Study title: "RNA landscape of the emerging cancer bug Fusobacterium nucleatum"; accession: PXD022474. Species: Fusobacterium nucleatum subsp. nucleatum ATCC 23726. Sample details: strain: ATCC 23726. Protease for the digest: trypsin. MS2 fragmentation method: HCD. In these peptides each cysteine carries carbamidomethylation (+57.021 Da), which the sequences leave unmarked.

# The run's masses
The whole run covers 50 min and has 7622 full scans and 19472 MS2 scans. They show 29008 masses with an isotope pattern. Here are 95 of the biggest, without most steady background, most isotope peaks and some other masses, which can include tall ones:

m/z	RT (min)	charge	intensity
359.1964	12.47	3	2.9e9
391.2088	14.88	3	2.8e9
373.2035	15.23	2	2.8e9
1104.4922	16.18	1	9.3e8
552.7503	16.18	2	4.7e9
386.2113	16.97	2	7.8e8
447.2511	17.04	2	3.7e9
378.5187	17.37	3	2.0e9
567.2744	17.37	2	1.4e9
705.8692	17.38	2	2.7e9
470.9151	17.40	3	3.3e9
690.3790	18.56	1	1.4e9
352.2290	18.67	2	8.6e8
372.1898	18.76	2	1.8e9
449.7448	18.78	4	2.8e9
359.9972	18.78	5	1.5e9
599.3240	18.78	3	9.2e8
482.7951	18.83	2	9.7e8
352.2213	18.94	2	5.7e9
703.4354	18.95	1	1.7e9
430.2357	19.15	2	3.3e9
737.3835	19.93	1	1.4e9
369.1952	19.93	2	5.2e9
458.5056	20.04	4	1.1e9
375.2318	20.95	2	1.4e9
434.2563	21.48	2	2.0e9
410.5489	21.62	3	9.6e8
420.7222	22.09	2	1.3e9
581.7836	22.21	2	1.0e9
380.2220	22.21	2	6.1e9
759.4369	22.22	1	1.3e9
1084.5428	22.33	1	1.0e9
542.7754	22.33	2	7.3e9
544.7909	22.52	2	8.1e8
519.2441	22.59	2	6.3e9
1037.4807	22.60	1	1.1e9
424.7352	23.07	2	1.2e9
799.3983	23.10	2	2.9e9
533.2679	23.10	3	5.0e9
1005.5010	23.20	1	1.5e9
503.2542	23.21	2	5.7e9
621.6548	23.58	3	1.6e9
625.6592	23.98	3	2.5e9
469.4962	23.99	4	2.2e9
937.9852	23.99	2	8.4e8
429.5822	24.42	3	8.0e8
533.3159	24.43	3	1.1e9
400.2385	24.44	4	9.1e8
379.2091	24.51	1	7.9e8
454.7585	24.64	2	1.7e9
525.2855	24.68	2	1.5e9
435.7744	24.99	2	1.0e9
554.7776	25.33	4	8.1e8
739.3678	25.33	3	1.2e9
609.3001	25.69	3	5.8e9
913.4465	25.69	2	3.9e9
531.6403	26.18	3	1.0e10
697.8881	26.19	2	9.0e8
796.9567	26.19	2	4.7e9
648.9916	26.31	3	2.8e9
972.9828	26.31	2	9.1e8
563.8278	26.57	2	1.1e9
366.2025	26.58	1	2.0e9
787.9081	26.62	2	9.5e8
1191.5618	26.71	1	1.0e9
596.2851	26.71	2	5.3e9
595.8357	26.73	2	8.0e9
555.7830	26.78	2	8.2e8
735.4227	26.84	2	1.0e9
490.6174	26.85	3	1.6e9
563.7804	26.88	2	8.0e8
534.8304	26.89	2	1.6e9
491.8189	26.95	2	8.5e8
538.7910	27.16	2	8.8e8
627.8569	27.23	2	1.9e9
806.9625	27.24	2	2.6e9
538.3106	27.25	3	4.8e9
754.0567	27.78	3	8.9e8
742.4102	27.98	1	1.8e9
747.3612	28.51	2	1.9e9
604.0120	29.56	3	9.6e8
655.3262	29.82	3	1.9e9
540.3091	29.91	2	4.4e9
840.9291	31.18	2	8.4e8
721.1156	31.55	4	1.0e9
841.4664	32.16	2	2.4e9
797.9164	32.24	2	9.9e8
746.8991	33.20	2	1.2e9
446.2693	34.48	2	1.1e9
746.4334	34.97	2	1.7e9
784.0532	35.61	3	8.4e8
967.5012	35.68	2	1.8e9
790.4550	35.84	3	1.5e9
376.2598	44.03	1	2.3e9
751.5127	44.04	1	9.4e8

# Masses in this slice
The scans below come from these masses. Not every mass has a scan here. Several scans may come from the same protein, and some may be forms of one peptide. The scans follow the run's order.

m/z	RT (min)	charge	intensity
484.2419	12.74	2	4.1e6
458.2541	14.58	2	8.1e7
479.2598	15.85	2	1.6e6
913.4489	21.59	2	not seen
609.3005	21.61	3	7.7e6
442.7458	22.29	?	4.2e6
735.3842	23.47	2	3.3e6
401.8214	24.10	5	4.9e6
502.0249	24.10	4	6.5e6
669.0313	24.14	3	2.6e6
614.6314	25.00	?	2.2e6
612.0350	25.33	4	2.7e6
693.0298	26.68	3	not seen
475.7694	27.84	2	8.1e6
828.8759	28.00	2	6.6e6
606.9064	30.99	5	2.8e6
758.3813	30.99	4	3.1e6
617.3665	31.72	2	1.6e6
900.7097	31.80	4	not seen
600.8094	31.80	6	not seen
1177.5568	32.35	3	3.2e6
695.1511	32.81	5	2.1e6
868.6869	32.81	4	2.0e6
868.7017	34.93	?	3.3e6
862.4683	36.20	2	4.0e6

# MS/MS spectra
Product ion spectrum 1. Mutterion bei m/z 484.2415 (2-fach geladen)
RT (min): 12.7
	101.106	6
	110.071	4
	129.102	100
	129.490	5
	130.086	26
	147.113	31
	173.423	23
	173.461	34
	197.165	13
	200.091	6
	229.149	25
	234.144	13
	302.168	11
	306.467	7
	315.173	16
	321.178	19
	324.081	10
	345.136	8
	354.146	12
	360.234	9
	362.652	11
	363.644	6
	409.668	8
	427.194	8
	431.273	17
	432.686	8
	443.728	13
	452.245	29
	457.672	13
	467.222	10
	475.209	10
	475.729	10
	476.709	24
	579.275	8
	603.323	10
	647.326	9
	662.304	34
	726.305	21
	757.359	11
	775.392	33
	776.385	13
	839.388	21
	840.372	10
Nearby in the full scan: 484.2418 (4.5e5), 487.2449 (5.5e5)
Peptide call: KLM[+15.9949]EESSK [99%]
Source protein: L-rhamnonate dehydratase (HMPREF0397_0445, D5RB60)
Explained peaks: {"y1-H2O": 129.102, "y6-CH4SO": 662.304, "y7-CH4SO": 775.392, "y1": 147.113, "p-CH4SO²⁺": 452.245, "y1-NH3": 130.086, "y7": 839.388, "y6": 726.305, "y3": 321.178, "y2": 234.144, "p-NH3²⁺": 475.729, "a1": 101.106}

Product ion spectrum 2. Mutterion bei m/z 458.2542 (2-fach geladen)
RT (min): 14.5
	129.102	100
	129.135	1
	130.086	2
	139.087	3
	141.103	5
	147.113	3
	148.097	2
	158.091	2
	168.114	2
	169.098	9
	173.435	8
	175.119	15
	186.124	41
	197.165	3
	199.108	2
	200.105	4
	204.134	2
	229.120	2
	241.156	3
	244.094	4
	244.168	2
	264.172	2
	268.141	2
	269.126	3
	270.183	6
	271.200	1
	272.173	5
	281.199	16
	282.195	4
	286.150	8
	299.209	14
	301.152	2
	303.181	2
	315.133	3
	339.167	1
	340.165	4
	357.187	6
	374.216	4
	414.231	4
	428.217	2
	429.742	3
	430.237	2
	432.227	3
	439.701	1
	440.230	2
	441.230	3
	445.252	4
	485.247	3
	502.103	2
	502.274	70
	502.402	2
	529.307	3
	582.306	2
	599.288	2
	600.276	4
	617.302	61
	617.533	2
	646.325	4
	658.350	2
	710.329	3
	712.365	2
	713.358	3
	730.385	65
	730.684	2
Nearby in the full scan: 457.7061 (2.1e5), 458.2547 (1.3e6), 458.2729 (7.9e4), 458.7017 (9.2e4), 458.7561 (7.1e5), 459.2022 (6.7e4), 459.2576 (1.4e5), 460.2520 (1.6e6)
Peptide call: GKLDGAAQR [99%]
Source protein: Glyceraldehyde-3-phosphate dehydrogenase (gap, D5RAR0)
Explained peaks: {"y5": 502.274, "y7": 730.385, "y6": 617.302, "b2": 186.124, "b3-H2O": 281.199, "y1": 175.119, "b3": 299.209, "b2-NH3": 169.098, "y2-NH3": 286.150, "y3-NH3": 357.187, "y6-NH3": 600.276, "internal-AQ": 200.105, "y3": 374.216, "b4": 414.231, "y4": 445.252, "internal-DGA": 244.094, "y8²⁺": 429.742, "internal-DGAA": 315.133, "y7-NH3": 713.358, "y5-NH3": 485.247, "b2-H2O": 168.114, "y6-H2O": 599.288, "y2": 303.181, "y1-NH3": 158.091, "b4-NH3²⁺": 199.108, "internal-LD": 229.120}

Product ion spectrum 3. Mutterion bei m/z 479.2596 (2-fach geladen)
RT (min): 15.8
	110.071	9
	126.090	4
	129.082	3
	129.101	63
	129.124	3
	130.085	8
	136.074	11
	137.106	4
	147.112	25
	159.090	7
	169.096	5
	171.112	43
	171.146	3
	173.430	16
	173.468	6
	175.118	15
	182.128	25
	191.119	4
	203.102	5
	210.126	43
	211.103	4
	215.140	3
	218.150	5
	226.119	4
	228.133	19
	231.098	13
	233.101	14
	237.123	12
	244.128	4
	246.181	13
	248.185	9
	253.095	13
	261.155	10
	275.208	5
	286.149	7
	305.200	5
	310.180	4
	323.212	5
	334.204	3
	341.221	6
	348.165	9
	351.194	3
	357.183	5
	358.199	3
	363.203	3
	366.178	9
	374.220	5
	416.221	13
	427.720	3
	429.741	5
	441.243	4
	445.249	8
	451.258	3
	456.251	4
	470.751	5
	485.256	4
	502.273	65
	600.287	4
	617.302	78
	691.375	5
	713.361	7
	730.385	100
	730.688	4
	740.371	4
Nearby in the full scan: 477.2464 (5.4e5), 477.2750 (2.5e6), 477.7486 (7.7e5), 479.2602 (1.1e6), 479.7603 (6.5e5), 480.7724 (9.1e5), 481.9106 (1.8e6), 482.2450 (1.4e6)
Against scan 2, this peptide measures about 42.01 Da heavier. Shared peaks include that scan's y1, y3, y4, y5, y6, y7 and y8²⁺. Moved by the same mass: that scan's b2 to 228.133, b3 to 341.221, b4 to 456.251.
Peptide call: [+42.0106]-GKLDGAAQR [85%]
Source protein: Glyceraldehyde-3-phosphate dehydrogenase (gap, D5RAR0)
Explained peaks: {"y7": 730.385, "y6": 617.302, "y5": 502.273, "b2-H2O": 210.126, "b2": 228.133, "y1": 175.118, "y4": 445.249, "y2-NH3": 286.149, "y7-NH3": 713.361, "b3": 341.221, "y3": 374.220, "y8²⁺": 429.741, "b3-H2O": 323.212, "y3-NH3": 357.183, "p-NH3²⁺": 470.751, "y5-NH3": 485.256, "b4": 456.251}

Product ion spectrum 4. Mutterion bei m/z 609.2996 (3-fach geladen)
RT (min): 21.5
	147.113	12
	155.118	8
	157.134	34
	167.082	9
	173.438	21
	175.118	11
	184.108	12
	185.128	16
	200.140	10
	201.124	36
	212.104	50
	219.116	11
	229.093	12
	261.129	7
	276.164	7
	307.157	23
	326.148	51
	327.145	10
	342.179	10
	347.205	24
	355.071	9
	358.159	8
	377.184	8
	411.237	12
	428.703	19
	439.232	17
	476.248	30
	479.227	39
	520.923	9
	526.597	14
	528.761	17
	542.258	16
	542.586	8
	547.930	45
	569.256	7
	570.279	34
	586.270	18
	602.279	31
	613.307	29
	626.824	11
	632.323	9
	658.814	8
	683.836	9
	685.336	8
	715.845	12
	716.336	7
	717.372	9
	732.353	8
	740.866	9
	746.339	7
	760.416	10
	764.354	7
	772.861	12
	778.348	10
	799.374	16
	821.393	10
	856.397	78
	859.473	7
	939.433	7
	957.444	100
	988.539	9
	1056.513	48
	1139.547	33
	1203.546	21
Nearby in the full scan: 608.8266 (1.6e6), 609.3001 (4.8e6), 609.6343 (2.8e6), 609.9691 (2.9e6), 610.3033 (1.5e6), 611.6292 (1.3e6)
Peptide call: LAPNNIM[+15.9949]VTGGEHEATR [99%]
Source protein: L-rhamnonate dehydratase (HMPREF0397_0445, D5RB60)
Explained peaks: {"y9": 957.444, "y8": 856.397, "internal-PNN": 326.148, "internal-PN": 212.104, "y10": 1056.513, "y15³⁺": 547.930, "y9²⁺": 479.227, "internal-VT": 201.124, "y11-CH4SO²⁺": 570.279, "a2": 157.134, "y11-CH4SO": 1139.547, "y11²⁺": 602.279, "y4": 476.248, "y5": 613.307, "y3": 347.205, "y5²⁺": 307.157, "y11": 1203.546, "y8²⁺": 428.703, "internal-PNNIM[+15.9949]": 586.270, "y10²⁺": 528.761, "internal-PNNI": 439.232, "y7": 799.374, "b2": 185.128, "y14²⁺": 772.861, "y13²⁺": 715.845, "internal-NN": 229.093, "internal-PN-CO": 184.108, "y1": 175.118, "y12-CH4SO²⁺": 626.824, "internal-NNI": 342.179, "y15²⁺": 821.393, "y14-CH4SO²⁺": 740.866, "y12²⁺": 658.814, "internal-PNNIM[+15.9949]V": 685.336, "y2": 276.164, "y14-NH3²⁺": 764.354, "internal-IM[+15.9949]": 261.129, "y9-H2O": 939.433}

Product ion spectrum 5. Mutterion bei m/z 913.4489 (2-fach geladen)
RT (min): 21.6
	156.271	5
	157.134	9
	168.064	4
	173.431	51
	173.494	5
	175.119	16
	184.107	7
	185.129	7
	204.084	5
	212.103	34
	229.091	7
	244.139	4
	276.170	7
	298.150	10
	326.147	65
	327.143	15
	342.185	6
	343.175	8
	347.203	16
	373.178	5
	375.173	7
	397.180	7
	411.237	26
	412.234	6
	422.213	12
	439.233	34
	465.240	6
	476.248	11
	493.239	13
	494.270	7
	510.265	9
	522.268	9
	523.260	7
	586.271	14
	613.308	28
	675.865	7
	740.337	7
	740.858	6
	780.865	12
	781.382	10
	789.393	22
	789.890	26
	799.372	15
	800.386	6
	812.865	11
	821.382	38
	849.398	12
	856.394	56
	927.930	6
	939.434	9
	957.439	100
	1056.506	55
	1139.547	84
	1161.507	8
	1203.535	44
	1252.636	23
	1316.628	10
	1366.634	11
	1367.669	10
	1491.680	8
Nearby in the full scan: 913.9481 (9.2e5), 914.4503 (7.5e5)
Same neutral mass as scan 4, at another charge and at about the same time. Recurring here: that scan's y4, y5, y7, y8, y9, y10, y11 and y15²⁺.
Peptide call: LAPNNIM[+15.9949]VTGGEHEATR [99%]
Source protein: L-rhamnonate dehydratase (HMPREF0397_0445, D5RB60)
Explained peaks: {"y9": 957.439, "y11-CH4SO": 1139.547, "internal-PNN": 326.147, "y8": 856.394, "y10": 1056.506, "y11": 1203.535, "y15²⁺": 821.382, "internal-PN": 212.103, "internal-PNNI": 439.233, "y5": 613.308, "y12-CH4SO": 1252.636, "y3": 347.203, "y1": 175.119, "y7": 799.372, "b5-NH3": 493.239, "y4": 476.248, "y15-NH3²⁺": 812.865, "y12": 1316.628, "b5": 510.265, "y9-H2O": 939.434, "a2": 157.134, "b14²⁺": 740.337, "y2": 276.170, "b2": 185.129, "internal-PN-CO": 184.107}

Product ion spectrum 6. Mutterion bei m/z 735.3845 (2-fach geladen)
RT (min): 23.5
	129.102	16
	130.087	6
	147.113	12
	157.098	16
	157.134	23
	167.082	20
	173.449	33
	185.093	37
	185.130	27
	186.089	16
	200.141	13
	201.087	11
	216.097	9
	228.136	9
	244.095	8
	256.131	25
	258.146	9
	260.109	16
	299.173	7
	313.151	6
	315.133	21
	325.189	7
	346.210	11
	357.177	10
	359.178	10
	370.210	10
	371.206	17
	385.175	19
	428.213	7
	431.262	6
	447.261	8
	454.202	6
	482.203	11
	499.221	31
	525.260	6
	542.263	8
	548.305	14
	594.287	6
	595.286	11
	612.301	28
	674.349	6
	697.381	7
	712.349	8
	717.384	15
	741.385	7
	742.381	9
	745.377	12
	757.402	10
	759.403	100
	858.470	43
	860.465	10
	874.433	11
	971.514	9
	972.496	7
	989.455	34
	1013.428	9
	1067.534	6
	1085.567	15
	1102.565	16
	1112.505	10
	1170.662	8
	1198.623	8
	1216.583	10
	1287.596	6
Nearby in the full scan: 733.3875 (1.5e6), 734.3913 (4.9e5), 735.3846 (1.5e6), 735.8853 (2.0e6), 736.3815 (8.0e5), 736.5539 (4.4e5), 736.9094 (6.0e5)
Peptide call: [+42.0106]-AAAENIVPNTTGAAK [85%]
Source protein: Glyceraldehyde-3-phosphate dehydrogenase (gap, D5RAR0)
Explained peaks: {"y8": 759.403, "y9": 858.470, "b2": 185.093, "b5": 499.221, "b6": 612.301, "b3": 256.131, "internal-AEN": 315.133, "b2-H2O": 167.082, "b4": 385.175, "y1-H2O": 129.102, "a2": 157.098, "y6": 548.305, "y2-H2O": 200.141, "y1": 147.113, "y4": 346.210, "internal-AE": 201.087, "a4": 357.177, "internal-NT": 216.097, "y8-NH3": 742.381, "a3": 228.136, "internal-PNTTGA": 542.263, "internal-EN": 244.095, "y5": 447.261, "y8-H2O": 741.385, "internal-AENI": 428.213, "b6-H2O": 594.287, "internal-PNT": 313.151, "y1-NH3": 130.087}

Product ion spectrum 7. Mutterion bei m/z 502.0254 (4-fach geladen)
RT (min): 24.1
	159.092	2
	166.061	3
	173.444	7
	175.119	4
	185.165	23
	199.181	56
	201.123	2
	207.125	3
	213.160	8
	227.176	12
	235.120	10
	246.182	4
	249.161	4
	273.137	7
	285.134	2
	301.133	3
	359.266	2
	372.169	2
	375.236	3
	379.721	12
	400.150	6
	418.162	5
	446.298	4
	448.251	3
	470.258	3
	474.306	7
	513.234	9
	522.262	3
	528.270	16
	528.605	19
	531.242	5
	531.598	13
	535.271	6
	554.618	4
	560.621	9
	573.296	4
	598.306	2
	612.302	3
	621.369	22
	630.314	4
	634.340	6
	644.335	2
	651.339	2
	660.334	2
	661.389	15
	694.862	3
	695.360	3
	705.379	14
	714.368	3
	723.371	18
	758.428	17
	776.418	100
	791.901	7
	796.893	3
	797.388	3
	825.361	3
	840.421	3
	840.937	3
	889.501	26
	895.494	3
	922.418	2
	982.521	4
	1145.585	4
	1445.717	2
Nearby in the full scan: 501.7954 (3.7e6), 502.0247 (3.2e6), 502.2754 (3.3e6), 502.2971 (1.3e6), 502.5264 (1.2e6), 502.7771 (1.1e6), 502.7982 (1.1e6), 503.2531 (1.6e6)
Peptide call: LVIPHGSGVYSHHFVVTR [99%]
Source protein: L-rhamnonate dehydratase (HMPREF0397_0445, D5RB60)
Explained peaks: {"a2": 185.165, "y5": 621.369, "y14³⁺ 13C": 528.605, "y13²⁺": 723.371, "y6": 758.428, "y14³⁺": 528.270, "y6²⁺": 379.721, "y15³⁺": 560.621, "b2": 213.160, "y4": 474.306, "y14²⁺": 791.901, "y9²⁺": 573.296, "y9": 1145.585, "y8": 982.521, "y1": 175.119, "y7": 895.494, "y12²⁺ 13C": 695.360, "y3": 375.236, "y12²⁺": 694.862, "y15²⁺": 840.421, "y7²⁺": 448.251, "y13-H2O²⁺": 714.368, "y11²⁺": 651.339, "y13": 1445.717, "y16³⁺": 598.306}
Likely interfering peptide: IIDSQSLVK (2+), giving b2 227.176, y2 246.182, y3 359.266, y4 446.298, y6 661.389, y7 776.418, y8 889.501

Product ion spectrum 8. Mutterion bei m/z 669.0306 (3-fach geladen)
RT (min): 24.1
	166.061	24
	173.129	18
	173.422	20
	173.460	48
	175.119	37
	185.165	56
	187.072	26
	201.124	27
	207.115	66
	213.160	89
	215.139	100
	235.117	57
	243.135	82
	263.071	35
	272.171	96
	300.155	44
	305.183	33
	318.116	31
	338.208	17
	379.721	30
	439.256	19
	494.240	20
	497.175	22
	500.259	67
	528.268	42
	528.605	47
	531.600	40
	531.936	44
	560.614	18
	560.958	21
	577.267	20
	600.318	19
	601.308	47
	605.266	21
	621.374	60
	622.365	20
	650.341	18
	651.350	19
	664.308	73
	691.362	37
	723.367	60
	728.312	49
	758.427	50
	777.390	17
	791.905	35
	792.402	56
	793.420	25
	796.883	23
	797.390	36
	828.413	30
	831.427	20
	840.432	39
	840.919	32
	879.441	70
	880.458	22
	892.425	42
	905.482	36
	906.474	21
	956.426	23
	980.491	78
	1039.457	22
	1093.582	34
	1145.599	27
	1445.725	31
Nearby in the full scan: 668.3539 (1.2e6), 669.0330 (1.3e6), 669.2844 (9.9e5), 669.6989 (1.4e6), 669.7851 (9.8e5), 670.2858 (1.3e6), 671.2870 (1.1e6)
The same neutral mass as scan 7, at another charge and at about the same time. Shared peaks include that scan's y6, y6²⁺, y9, y11²⁺, y13, y13²⁺, y14²⁺ and y15²⁺.
Peptide call: LVIPHGSGVYSHHFVVTR [99%]
Source protein: L-rhamnonate dehydratase (HMPREF0397_0445, D5RB60)
Explained peaks: {"b2": 213.160, "y5": 621.374, "y13²⁺": 723.367, "a2": 185.165, "y14²⁺ 13C": 792.402, "y6": 758.427, "y15²⁺": 840.432, "y1": 175.119, "y14²⁺": 791.905, "y13": 1445.725, "y6²⁺": 379.721, "y9": 1145.599, "y15-H2O²⁺": 831.427, "y11²⁺": 651.350}
Likely interfering peptide: ELLTSTGETVTGK (2+), giving b2 243.135, y3 305.183, y7 691.362, y9 879.441, y10 980.491, y11 1093.582

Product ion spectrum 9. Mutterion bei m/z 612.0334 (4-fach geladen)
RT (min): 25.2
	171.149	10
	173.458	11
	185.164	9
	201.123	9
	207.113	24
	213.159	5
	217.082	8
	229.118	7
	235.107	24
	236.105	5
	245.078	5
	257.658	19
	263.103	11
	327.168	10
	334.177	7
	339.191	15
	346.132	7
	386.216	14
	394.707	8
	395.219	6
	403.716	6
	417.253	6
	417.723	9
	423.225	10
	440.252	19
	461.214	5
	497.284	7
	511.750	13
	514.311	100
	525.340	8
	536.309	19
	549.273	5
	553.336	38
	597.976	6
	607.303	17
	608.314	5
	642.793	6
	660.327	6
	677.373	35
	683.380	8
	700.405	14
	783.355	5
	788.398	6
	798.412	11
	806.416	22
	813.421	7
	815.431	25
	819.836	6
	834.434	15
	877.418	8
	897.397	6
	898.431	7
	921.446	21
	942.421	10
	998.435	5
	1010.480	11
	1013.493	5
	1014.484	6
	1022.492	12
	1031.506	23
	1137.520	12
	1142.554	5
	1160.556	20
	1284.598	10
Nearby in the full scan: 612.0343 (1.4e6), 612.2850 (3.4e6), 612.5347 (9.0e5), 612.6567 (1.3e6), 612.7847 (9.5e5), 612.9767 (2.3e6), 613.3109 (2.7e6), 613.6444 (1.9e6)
Peptide call: AYVVEGGGGDYHDQGEEHWIVK [60%]
Source protein: L-rhamnonate dehydratase (HMPREF0397_0445, D5RB60), if the peptide is right
Explained peaks: {"b2": 235.107, "a2": 207.113, "y17²⁺": 942.421, "b3": 334.177, "y18-NH3²⁺": 998.435}

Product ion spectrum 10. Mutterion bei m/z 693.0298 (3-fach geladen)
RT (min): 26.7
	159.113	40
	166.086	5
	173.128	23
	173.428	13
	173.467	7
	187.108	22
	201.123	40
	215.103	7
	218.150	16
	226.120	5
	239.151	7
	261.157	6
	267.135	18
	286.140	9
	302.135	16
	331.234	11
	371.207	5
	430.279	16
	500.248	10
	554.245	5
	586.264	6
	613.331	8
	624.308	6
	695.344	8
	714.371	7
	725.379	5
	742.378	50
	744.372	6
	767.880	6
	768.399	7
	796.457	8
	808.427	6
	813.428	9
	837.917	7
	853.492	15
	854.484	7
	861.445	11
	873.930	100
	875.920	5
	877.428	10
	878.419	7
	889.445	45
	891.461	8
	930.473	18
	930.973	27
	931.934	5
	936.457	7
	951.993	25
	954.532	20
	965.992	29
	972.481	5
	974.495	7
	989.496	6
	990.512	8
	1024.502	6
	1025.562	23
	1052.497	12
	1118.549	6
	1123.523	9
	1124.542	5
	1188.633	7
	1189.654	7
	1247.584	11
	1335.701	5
Peptide call: VRDELEFYATGPRPDLAK [99%]
Source protein: L-rhamnonate dehydratase (HMPREF0397_0445, D5RB60)
Explained peaks: {"b15²⁺": 873.930, "b6": 742.378, "b7": 889.445, "y2-NH3": 201.123, "b17²⁺": 965.992, "b16²⁺ 13C": 930.973, "y10": 1025.562, "y9": 954.532, "b16²⁺": 930.473, "y2": 218.150, "y8": 853.492, "b8": 1052.497, "y3": 331.234, "a7": 861.445, "b4": 500.248, "b9": 1123.523, "b5": 613.331, "y7": 796.457, "b2-NH3": 239.151, "y11": 1188.633, "y17²⁺": 989.496, "b13²⁺": 767.880, "b3": 371.207, "y12": 1335.701}

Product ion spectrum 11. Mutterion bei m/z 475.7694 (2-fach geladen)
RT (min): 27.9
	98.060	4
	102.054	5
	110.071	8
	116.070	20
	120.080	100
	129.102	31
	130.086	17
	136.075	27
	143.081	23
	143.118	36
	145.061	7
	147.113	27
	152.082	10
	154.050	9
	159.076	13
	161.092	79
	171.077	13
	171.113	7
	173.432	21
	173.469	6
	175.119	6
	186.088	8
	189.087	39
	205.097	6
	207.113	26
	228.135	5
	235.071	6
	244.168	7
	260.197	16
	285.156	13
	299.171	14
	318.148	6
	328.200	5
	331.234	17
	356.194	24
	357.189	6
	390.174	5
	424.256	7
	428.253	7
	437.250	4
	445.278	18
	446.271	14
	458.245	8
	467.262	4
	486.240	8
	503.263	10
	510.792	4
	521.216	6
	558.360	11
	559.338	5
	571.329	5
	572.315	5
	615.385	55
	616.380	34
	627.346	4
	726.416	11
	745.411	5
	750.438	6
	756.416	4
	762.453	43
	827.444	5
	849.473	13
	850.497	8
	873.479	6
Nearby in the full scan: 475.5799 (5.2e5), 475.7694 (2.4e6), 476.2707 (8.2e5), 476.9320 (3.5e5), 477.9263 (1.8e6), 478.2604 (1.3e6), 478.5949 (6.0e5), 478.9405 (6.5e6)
Peptide call: TSFGINALK [99%]
Source protein: L-rhamnonate dehydratase (HMPREF0397_0445, D5RB60)
Explained peaks: {"immonium F": 120.080, "a2": 161.092, "y6": 615.385, "y7": 762.453, "b2": 189.087, "internal-GI-CO": 143.118, "y1-H2O": 129.102, "y1": 147.113, "internal-GINA": 356.194, "y4": 445.278, "y3": 331.234, "y1-NH3": 130.086, "y2": 260.197, "internal-INA": 299.171, "internal-GIN": 285.156, "b2-H2O": 171.077, "y5": 558.360, "internal-NA": 186.088, "y4-NH3": 428.253, "internal-GI": 171.113, "internal-FG": 205.097, "b3-H2O": 318.148, "internal-IN": 228.135, "p-NH3²⁺": 467.262}

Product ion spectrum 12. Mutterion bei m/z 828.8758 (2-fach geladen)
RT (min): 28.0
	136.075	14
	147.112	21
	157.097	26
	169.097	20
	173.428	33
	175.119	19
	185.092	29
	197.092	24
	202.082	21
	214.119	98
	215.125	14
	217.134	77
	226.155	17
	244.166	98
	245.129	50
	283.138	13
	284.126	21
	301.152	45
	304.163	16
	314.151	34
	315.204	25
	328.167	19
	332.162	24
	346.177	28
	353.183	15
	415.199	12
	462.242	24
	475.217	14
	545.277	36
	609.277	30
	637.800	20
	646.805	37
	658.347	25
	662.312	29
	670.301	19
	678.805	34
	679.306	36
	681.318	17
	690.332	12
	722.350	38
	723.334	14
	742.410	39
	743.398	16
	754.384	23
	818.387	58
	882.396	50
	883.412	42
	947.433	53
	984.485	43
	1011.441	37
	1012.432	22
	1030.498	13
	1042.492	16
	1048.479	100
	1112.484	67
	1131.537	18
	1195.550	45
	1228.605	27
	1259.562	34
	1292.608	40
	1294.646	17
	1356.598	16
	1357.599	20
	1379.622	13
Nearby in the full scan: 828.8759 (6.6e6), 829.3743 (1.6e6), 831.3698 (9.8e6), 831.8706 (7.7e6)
Peptide call: VNSPFTECLM[+15.9949]M[+15.9949]APK [99%]
Source protein: L-rhamnonate dehydratase (HMPREF0397_0445, D5RB60)
Explained peaks: {"b9": 1048.479, "y2": 244.166, "b2": 214.119, "internal-PF-CO": 217.134, "y9": 1112.484, "y8-CH4SO": 947.433, "internal-PF": 245.129, "y7": 882.396, "b3": 301.152, "y10-CH4SO": 1195.550, "y11-CH4SO": 1292.608, "y6": 722.350, "y8": 1011.441, "y11-CH4SO²⁺": 646.805, "y11²⁺ 13C": 679.306, "b5": 545.277, "y10": 1259.562, "y11²⁺": 678.805, "internal-SPF-H2O": 314.151, "y5": 609.277, "internal-SP": 185.092, "internal-PFT": 346.177, "internal-SP-CO": 157.097, "y3": 315.204, "internal-SPF": 332.162, "b2-NH3": 197.092, "y4": 462.242, "y1": 147.112, "b3-NH3": 284.126, "internal-NS": 202.082, "internal-AP": 169.097, "y11 13C": 1357.599, "internal-PFT-H2O": 328.167, "y11-NH3²⁺": 670.301, "y2-H2O": 226.155, "y11": 1356.598, "b3-H2O": 283.138}

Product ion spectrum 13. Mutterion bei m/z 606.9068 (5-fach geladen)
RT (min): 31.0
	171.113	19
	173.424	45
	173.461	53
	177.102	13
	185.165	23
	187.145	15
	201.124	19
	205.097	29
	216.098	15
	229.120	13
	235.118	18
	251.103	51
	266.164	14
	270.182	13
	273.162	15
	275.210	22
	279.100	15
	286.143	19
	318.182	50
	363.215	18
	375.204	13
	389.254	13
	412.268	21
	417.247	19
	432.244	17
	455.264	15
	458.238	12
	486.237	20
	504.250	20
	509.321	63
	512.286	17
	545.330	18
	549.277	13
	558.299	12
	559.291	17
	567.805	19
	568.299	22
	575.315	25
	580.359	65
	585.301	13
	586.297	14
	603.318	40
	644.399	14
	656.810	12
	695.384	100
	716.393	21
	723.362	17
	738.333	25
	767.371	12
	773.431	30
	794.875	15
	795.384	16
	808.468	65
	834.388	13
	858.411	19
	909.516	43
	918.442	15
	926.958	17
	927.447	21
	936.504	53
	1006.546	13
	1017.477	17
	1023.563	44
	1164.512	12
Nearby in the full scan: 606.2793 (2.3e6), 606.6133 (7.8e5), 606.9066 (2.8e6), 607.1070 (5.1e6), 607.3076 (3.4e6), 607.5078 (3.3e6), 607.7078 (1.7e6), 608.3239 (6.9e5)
Peptide call: FGIVEGLM[+15.9949]TTIHAYTNDQNTLDAPHKK [99%]
Source protein: Glyceraldehyde-3-phosphate dehydrogenase (gap, D5RAR0)
Explained peaks: {"y6": 695.384, "y5": 580.359, "y7": 808.468, "y4": 509.321, "b3": 318.182, "y9": 1023.563, "y8": 909.516, "b6": 603.318, "b2": 205.097, "y2": 275.210, "y3": 412.268, "b7": 716.393, "internal-GI": 171.113, "internal-VEG": 286.143, "b4": 417.247, "internal-VE-CO": 201.124, "y10-NH3²⁺": 567.805, "y15²⁺": 858.411, "internal-PH": 235.118, "internal-PHK": 363.215, "y16²⁺": 926.958, "y19³⁺": 723.362, "y9²⁺": 512.286, "y16-NH3²⁺": 918.442, "internal-TN": 216.098, "y8²⁺": 455.264, "internal-HK": 266.164, "internal-VE": 229.120, "y9-NH3": 1006.546, "b6-H2O": 585.301, "internal-GIV": 270.182, "a2": 177.102, "a4": 389.254}

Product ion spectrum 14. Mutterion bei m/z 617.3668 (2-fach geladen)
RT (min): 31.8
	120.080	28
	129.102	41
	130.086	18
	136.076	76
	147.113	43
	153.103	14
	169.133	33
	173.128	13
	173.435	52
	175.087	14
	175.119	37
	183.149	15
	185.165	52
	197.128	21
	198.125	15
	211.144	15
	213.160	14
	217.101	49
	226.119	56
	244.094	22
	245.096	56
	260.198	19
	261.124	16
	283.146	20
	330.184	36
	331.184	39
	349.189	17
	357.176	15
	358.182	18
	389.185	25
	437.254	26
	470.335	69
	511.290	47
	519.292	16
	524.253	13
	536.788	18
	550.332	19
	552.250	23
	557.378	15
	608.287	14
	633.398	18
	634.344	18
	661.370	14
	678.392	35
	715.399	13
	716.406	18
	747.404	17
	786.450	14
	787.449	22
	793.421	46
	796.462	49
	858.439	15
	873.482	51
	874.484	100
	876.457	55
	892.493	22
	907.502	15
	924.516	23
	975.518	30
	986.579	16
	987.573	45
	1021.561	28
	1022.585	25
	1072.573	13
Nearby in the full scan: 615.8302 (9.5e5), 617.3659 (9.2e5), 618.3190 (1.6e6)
Peptide call: VLPQYYPLLK [99%]
Source protein: L-rhamnonate dehydratase (HMPREF0397_0445, D5RB60)
Explained peaks: {"immonium Y": 136.076, "y4": 470.335, "a2": 185.165, "y6": 796.462, "y8²⁺": 511.290, "y1": 147.113, "y1-H2O": 129.102, "internal-PQY": 389.185, "internal-PQYY": 552.250, "y7": 924.516, "y2": 260.198, "y1-NH3": 130.086, "y5": 633.398, "y7-NH3": 907.502, "b2": 213.160}

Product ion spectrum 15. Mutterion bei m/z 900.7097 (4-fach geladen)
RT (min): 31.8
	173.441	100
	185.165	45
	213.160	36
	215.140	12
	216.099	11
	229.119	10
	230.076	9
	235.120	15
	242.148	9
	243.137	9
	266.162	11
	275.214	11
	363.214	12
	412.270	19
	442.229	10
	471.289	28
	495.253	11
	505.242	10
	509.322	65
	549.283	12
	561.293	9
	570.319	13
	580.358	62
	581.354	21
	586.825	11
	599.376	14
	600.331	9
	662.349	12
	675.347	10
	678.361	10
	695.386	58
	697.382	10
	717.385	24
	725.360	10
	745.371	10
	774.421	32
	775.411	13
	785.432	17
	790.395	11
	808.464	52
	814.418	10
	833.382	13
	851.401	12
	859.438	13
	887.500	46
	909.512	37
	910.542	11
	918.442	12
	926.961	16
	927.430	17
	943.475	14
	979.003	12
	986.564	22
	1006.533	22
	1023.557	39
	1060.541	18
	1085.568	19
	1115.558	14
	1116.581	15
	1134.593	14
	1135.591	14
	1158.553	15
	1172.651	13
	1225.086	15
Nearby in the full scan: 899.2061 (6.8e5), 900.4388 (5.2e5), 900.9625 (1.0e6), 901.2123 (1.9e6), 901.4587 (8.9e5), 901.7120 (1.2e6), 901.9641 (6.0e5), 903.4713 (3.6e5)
Against scan 13, the neutral mass is about 569.31 Da heavier. Shared peaks include that scan's y3, y4, y5, y6, y7, y8, y9 and y16²⁺. Shifted by that mass: that scan's b2 to 774.421 (b7 here), b3 to 887.500 (b8 here), b4 to 986.564 (b9 here), b6 to 1172.651 (b11 here).
Peptide call: VLNDKFGIVEGLM[+15.9949]TTIHAYTNDQNTLDAPHKK [99%]
Source protein: Glyceraldehyde-3-phosphate dehydrogenase (gap, D5RAR0)
Explained peaks: {"y4": 509.322, "y5": 580.358, "y6": 695.386, "y7": 808.464, "b8": 887.500, "a2": 185.165, "y9": 1023.557, "y8": 909.512, "b2": 213.160, "b7": 774.421, "b6": 717.385, "y9-NH3": 1006.533, "b9": 986.564, "y3": 412.270, "y16²⁺": 926.961, "b22²⁺": 1225.086, "internal-PH": 235.120, "y10-NH3 13C": 1135.591, "y10-NH3": 1134.593, "b11": 1172.651, "b5": 570.319, "internal-TI": 215.140, "internal-PHK": 363.214, "y16-NH3²⁺": 918.442, "internal-HK": 266.162, "b11²⁺": 586.825, "internal-TN": 216.099, "b4": 442.229, "y6-NH3": 678.361, "internal-VE": 229.119, "internal-NDKF": 505.242, "internal-ND": 230.076}

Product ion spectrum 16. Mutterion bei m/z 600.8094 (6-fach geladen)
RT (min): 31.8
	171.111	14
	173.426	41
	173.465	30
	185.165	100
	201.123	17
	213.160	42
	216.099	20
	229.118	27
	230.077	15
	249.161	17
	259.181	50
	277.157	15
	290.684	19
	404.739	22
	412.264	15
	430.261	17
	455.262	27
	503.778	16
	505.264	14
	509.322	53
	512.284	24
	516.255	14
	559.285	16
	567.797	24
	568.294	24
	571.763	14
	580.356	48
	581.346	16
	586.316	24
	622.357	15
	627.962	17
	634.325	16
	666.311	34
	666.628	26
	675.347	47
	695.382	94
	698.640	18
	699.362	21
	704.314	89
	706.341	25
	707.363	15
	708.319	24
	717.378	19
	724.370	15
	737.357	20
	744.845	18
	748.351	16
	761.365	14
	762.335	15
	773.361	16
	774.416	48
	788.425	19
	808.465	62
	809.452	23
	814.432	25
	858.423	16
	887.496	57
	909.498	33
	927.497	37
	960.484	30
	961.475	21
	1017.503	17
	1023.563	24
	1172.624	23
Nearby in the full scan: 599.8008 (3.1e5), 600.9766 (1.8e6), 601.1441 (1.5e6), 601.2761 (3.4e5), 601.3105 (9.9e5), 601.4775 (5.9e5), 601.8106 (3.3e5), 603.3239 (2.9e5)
Same neutral mass as scan 15, at another charge and at about the same time. Recurring here: that scan's b8, y3, y4, y5, y6, y7, y8 and y9.
Peptide call: VLNDKFGIVEGLM[+15.9949]TTIHAYTNDQNTLDAPHKK [90%]
Source protein: Glyceraldehyde-3-phosphate dehydrogenase (gap, D5RAR0)
Explained peaks: {"a2": 185.165, "y6": 695.382, "y7": 808.465, "b8": 887.496, "y4": 509.322, "y5": 580.356, "b7": 774.416, "b2": 213.160, "y8": 909.498, "y8²⁺": 455.262, "internal-VE": 229.118, "y10-NH3²⁺ 13C": 568.294, "y9²⁺": 512.284, "y10-NH3²⁺": 567.797, "y9": 1023.563, "b11": 1172.624, "y7²⁺": 404.739, "internal-TN": 216.099, "y5²⁺": 290.684, "internal-VE-CO": 201.123, "y15²⁺": 858.423, "y9-NH3²⁺": 503.778, "internal-ND": 230.077, "b5-NH3²⁺": 277.157, "y3": 412.264}

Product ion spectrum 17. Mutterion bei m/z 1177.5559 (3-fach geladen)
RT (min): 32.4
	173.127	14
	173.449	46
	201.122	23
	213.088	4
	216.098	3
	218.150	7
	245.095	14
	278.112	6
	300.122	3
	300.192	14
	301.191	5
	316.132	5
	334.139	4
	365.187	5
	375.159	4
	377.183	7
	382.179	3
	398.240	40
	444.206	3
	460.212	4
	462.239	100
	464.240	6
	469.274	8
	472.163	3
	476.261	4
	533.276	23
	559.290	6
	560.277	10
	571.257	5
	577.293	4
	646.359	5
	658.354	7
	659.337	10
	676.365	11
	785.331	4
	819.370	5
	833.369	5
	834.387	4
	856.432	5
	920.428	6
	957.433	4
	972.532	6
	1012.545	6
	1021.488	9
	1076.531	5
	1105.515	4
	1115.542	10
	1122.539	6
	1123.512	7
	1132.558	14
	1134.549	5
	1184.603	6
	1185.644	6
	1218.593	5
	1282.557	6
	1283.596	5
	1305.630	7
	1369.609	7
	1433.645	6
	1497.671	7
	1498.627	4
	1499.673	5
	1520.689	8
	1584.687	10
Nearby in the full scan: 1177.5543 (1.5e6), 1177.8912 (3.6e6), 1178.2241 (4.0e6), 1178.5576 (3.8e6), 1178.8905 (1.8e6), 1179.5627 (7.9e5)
Peptide call: TVVYNVNDNILDGSETVISGASCTTNCLAPM[+15.9949]AK [95%]
Source protein: Glyceraldehyde-3-phosphate dehydrogenase (gap, D5RAR0)
Explained peaks: {"y4": 462.239, "y4-CH4SO": 398.240, "b2": 201.122, "y5": 533.276, "b3": 300.192, "internal-PM[+15.9949]": 245.095, "a2": 173.127, "b10": 1132.558, "b6": 676.365, "b5-NH3": 560.277, "b10-NH3": 1115.542, "y15": 1584.687, "b6-NH3": 659.337, "y9": 1021.488, "y15-CH4SO": 1520.689, "y5-CH4SO": 469.274, "y12": 1369.609, "y2": 218.150, "internal-VYN": 377.183, "b6-H2O": 658.354, "y14": 1497.671, "b5-H2O": 559.290, "y11": 1282.557, "y8": 920.428, "internal-YN": 278.112, "y10": 1122.539, "y14-CH4SO": 1433.645, "y8-CH4SO": 856.432, "y3": 365.187, "internal-APM[+15.9949]": 316.132, "y6": 646.359, "y10-NH3": 1105.515, "b5": 577.293, "internal-TN": 216.098}

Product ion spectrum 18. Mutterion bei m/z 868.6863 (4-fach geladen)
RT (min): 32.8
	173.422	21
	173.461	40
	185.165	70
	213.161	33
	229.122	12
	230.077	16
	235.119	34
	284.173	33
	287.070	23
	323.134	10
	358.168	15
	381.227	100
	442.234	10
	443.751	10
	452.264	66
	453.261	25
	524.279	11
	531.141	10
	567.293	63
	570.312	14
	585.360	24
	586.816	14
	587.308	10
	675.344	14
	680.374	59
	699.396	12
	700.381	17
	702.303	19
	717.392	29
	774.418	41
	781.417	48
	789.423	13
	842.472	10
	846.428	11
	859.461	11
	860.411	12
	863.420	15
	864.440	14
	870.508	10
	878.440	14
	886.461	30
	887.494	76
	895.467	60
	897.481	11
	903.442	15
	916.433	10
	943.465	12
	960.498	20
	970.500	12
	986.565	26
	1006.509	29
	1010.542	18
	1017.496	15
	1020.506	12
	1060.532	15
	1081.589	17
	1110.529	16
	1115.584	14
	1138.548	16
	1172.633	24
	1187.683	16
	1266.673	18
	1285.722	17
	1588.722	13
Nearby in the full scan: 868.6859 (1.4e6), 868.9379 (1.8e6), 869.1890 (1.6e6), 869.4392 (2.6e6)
Relative to scan 15, this peptide measures about 128.09 Da lighter. Shared peaks include that scan's b2, b4, b6, b7, b8, b9, b11 and b11²⁺. Shifted by that mass: scan 15's y3 to 284.173 (y2 here), y4 to 381.227 (y3 here), y5 to 452.264 (y4 here), y6 to 567.293 (y5 here), y7 to 680.374 (y6 here).
Peptide call: VLNDKFGIVEGLM[+15.9949]TTIHAYTNDQNTLDAPHK [99%]
Source protein: Glyceraldehyde-3-phosphate dehydrogenase (gap, D5RAR0)
Explained peaks: {"y3": 381.227, "b8": 887.494, "a2": 185.165, "y4": 452.264, "y5": 567.293, "y8": 895.467, "y6": 680.374, "y7": 781.417, "b7": 774.418, "internal-PH": 235.119, "y2": 284.173, "b2": 213.161, "b6": 717.392, "y9-NH3": 1006.509, "b9": 986.565, "b11": 1172.633, "b12": 1285.722, "internal-ND": 230.077, "y10": 1138.548, "b11²⁺": 586.816, "y8-NH3": 878.440, "p-NH3⁴⁺": 864.440, "y18²⁺": 1020.506, "b6-H2O": 699.396, "b4": 442.234}

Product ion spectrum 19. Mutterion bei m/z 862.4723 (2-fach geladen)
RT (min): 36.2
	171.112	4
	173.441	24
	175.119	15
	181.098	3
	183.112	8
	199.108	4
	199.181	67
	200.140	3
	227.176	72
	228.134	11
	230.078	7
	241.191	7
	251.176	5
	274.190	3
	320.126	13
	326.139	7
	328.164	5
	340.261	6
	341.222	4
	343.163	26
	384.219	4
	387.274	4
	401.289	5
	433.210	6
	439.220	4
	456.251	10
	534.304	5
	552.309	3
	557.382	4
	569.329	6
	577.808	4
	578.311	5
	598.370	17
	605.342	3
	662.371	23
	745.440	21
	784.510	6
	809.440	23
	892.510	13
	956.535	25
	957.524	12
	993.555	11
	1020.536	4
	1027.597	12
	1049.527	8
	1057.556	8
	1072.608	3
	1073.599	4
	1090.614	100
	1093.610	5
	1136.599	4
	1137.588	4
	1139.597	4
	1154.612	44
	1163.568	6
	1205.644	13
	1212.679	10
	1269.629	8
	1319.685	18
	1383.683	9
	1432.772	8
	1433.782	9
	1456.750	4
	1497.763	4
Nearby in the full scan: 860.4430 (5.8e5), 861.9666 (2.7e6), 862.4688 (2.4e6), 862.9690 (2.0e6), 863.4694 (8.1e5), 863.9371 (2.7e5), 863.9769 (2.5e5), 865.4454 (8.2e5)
Peptide call: no peptide assigned
Part of the spectrum fits: ILLNDPTFFGAM[+15.9949]LVR (2+), giving y1 175.119, b2 227.176, y2 274.190, b3 340.261, y3 387.274, y4 534.304, b5 569.329, y5 605.342, y9 1057.556, y11 1269.629

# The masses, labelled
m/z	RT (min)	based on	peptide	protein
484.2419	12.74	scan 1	KLM[+15.9949]EESSK	L-rhamnonate dehydratase (D5RB60)
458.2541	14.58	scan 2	GKLDGAAQR	gap
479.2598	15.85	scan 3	[+42.0106]-GKLDGAAQR	gap
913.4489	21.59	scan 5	LAPNNIM[+15.9949]VTGGEHEATR	L-rhamnonate dehydratase (D5RB60)
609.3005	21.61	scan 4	LAPNNIM[+15.9949]VTGGEHEATR	L-rhamnonate dehydratase (D5RB60)
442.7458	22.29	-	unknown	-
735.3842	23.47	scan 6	[+42.0106]-AAAENIVPNTTGAAK	gap
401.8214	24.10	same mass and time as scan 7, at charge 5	LVIPHGSGVYSHHFVVTR	L-rhamnonate dehydratase (D5RB60)
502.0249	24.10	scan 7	LVIPHGSGVYSHHFVVTR	L-rhamnonate dehydratase (D5RB60)
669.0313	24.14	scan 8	LVIPHGSGVYSHHFVVTR	L-rhamnonate dehydratase (D5RB60)
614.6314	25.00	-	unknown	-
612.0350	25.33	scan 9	AYVVEGGGGDYHDQGEEHWIVK (uncertain)	L-rhamnonate dehydratase (D5RB60), if the peptide is right
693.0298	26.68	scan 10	VRDELEFYATGPRPDLAK	L-rhamnonate dehydratase (D5RB60)
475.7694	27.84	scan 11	TSFGINALK	L-rhamnonate dehydratase (D5RB60)
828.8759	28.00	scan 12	VNSPFTECLM[+15.9949]M[+15.9949]APK	L-rhamnonate dehydratase (D5RB60)
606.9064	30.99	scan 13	FGIVEGLM[+15.9949]TTIHAYTNDQNTLDAPHKK	gap
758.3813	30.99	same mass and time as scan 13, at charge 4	FGIVEGLM[+15.9949]TTIHAYTNDQNTLDAPHKK	gap
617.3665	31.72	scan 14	VLPQYYPLLK	L-rhamnonate dehydratase (D5RB60)
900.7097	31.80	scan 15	VLNDKFGIVEGLM[+15.9949]TTIHAYTNDQNTLDAPHKK	gap
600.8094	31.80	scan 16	VLNDKFGIVEGLM[+15.9949]TTIHAYTNDQNTLDAPHKK	gap
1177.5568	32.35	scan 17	TVVYNVNDNILDGSETVISGASCTTNCLAPM[+15.9949]AK	gap
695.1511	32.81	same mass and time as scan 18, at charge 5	VLNDKFGIVEGLM[+15.9949]TTIHAYTNDQNTLDAPHK	gap
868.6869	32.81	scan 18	VLNDKFGIVEGLM[+15.9949]TTIHAYTNDQNTLDAPHK	gap
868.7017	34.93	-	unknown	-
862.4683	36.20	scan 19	unknown	-

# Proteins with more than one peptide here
- Scans 1, 4, 5, 7, 8, 10, 11, 12 and 14: 7 peptides of L-rhamnonate dehydratase (HMPREF0397_0445, D5RB60). These scans cover residues 51-59, 154-171, 228-235, 259-275, 316-347 and 351-360 of its 396 residues. Scan 9 may belong here too.
- Scans 2, 3, 6, 13, 15, 16, 17 and 18: 6 peptides of Glyceraldehyde-3-phosphate dehydrogenase (gap, D5RAR0). These scans cover residues 129-193, 201-215 and 226-234 of its 335 residues.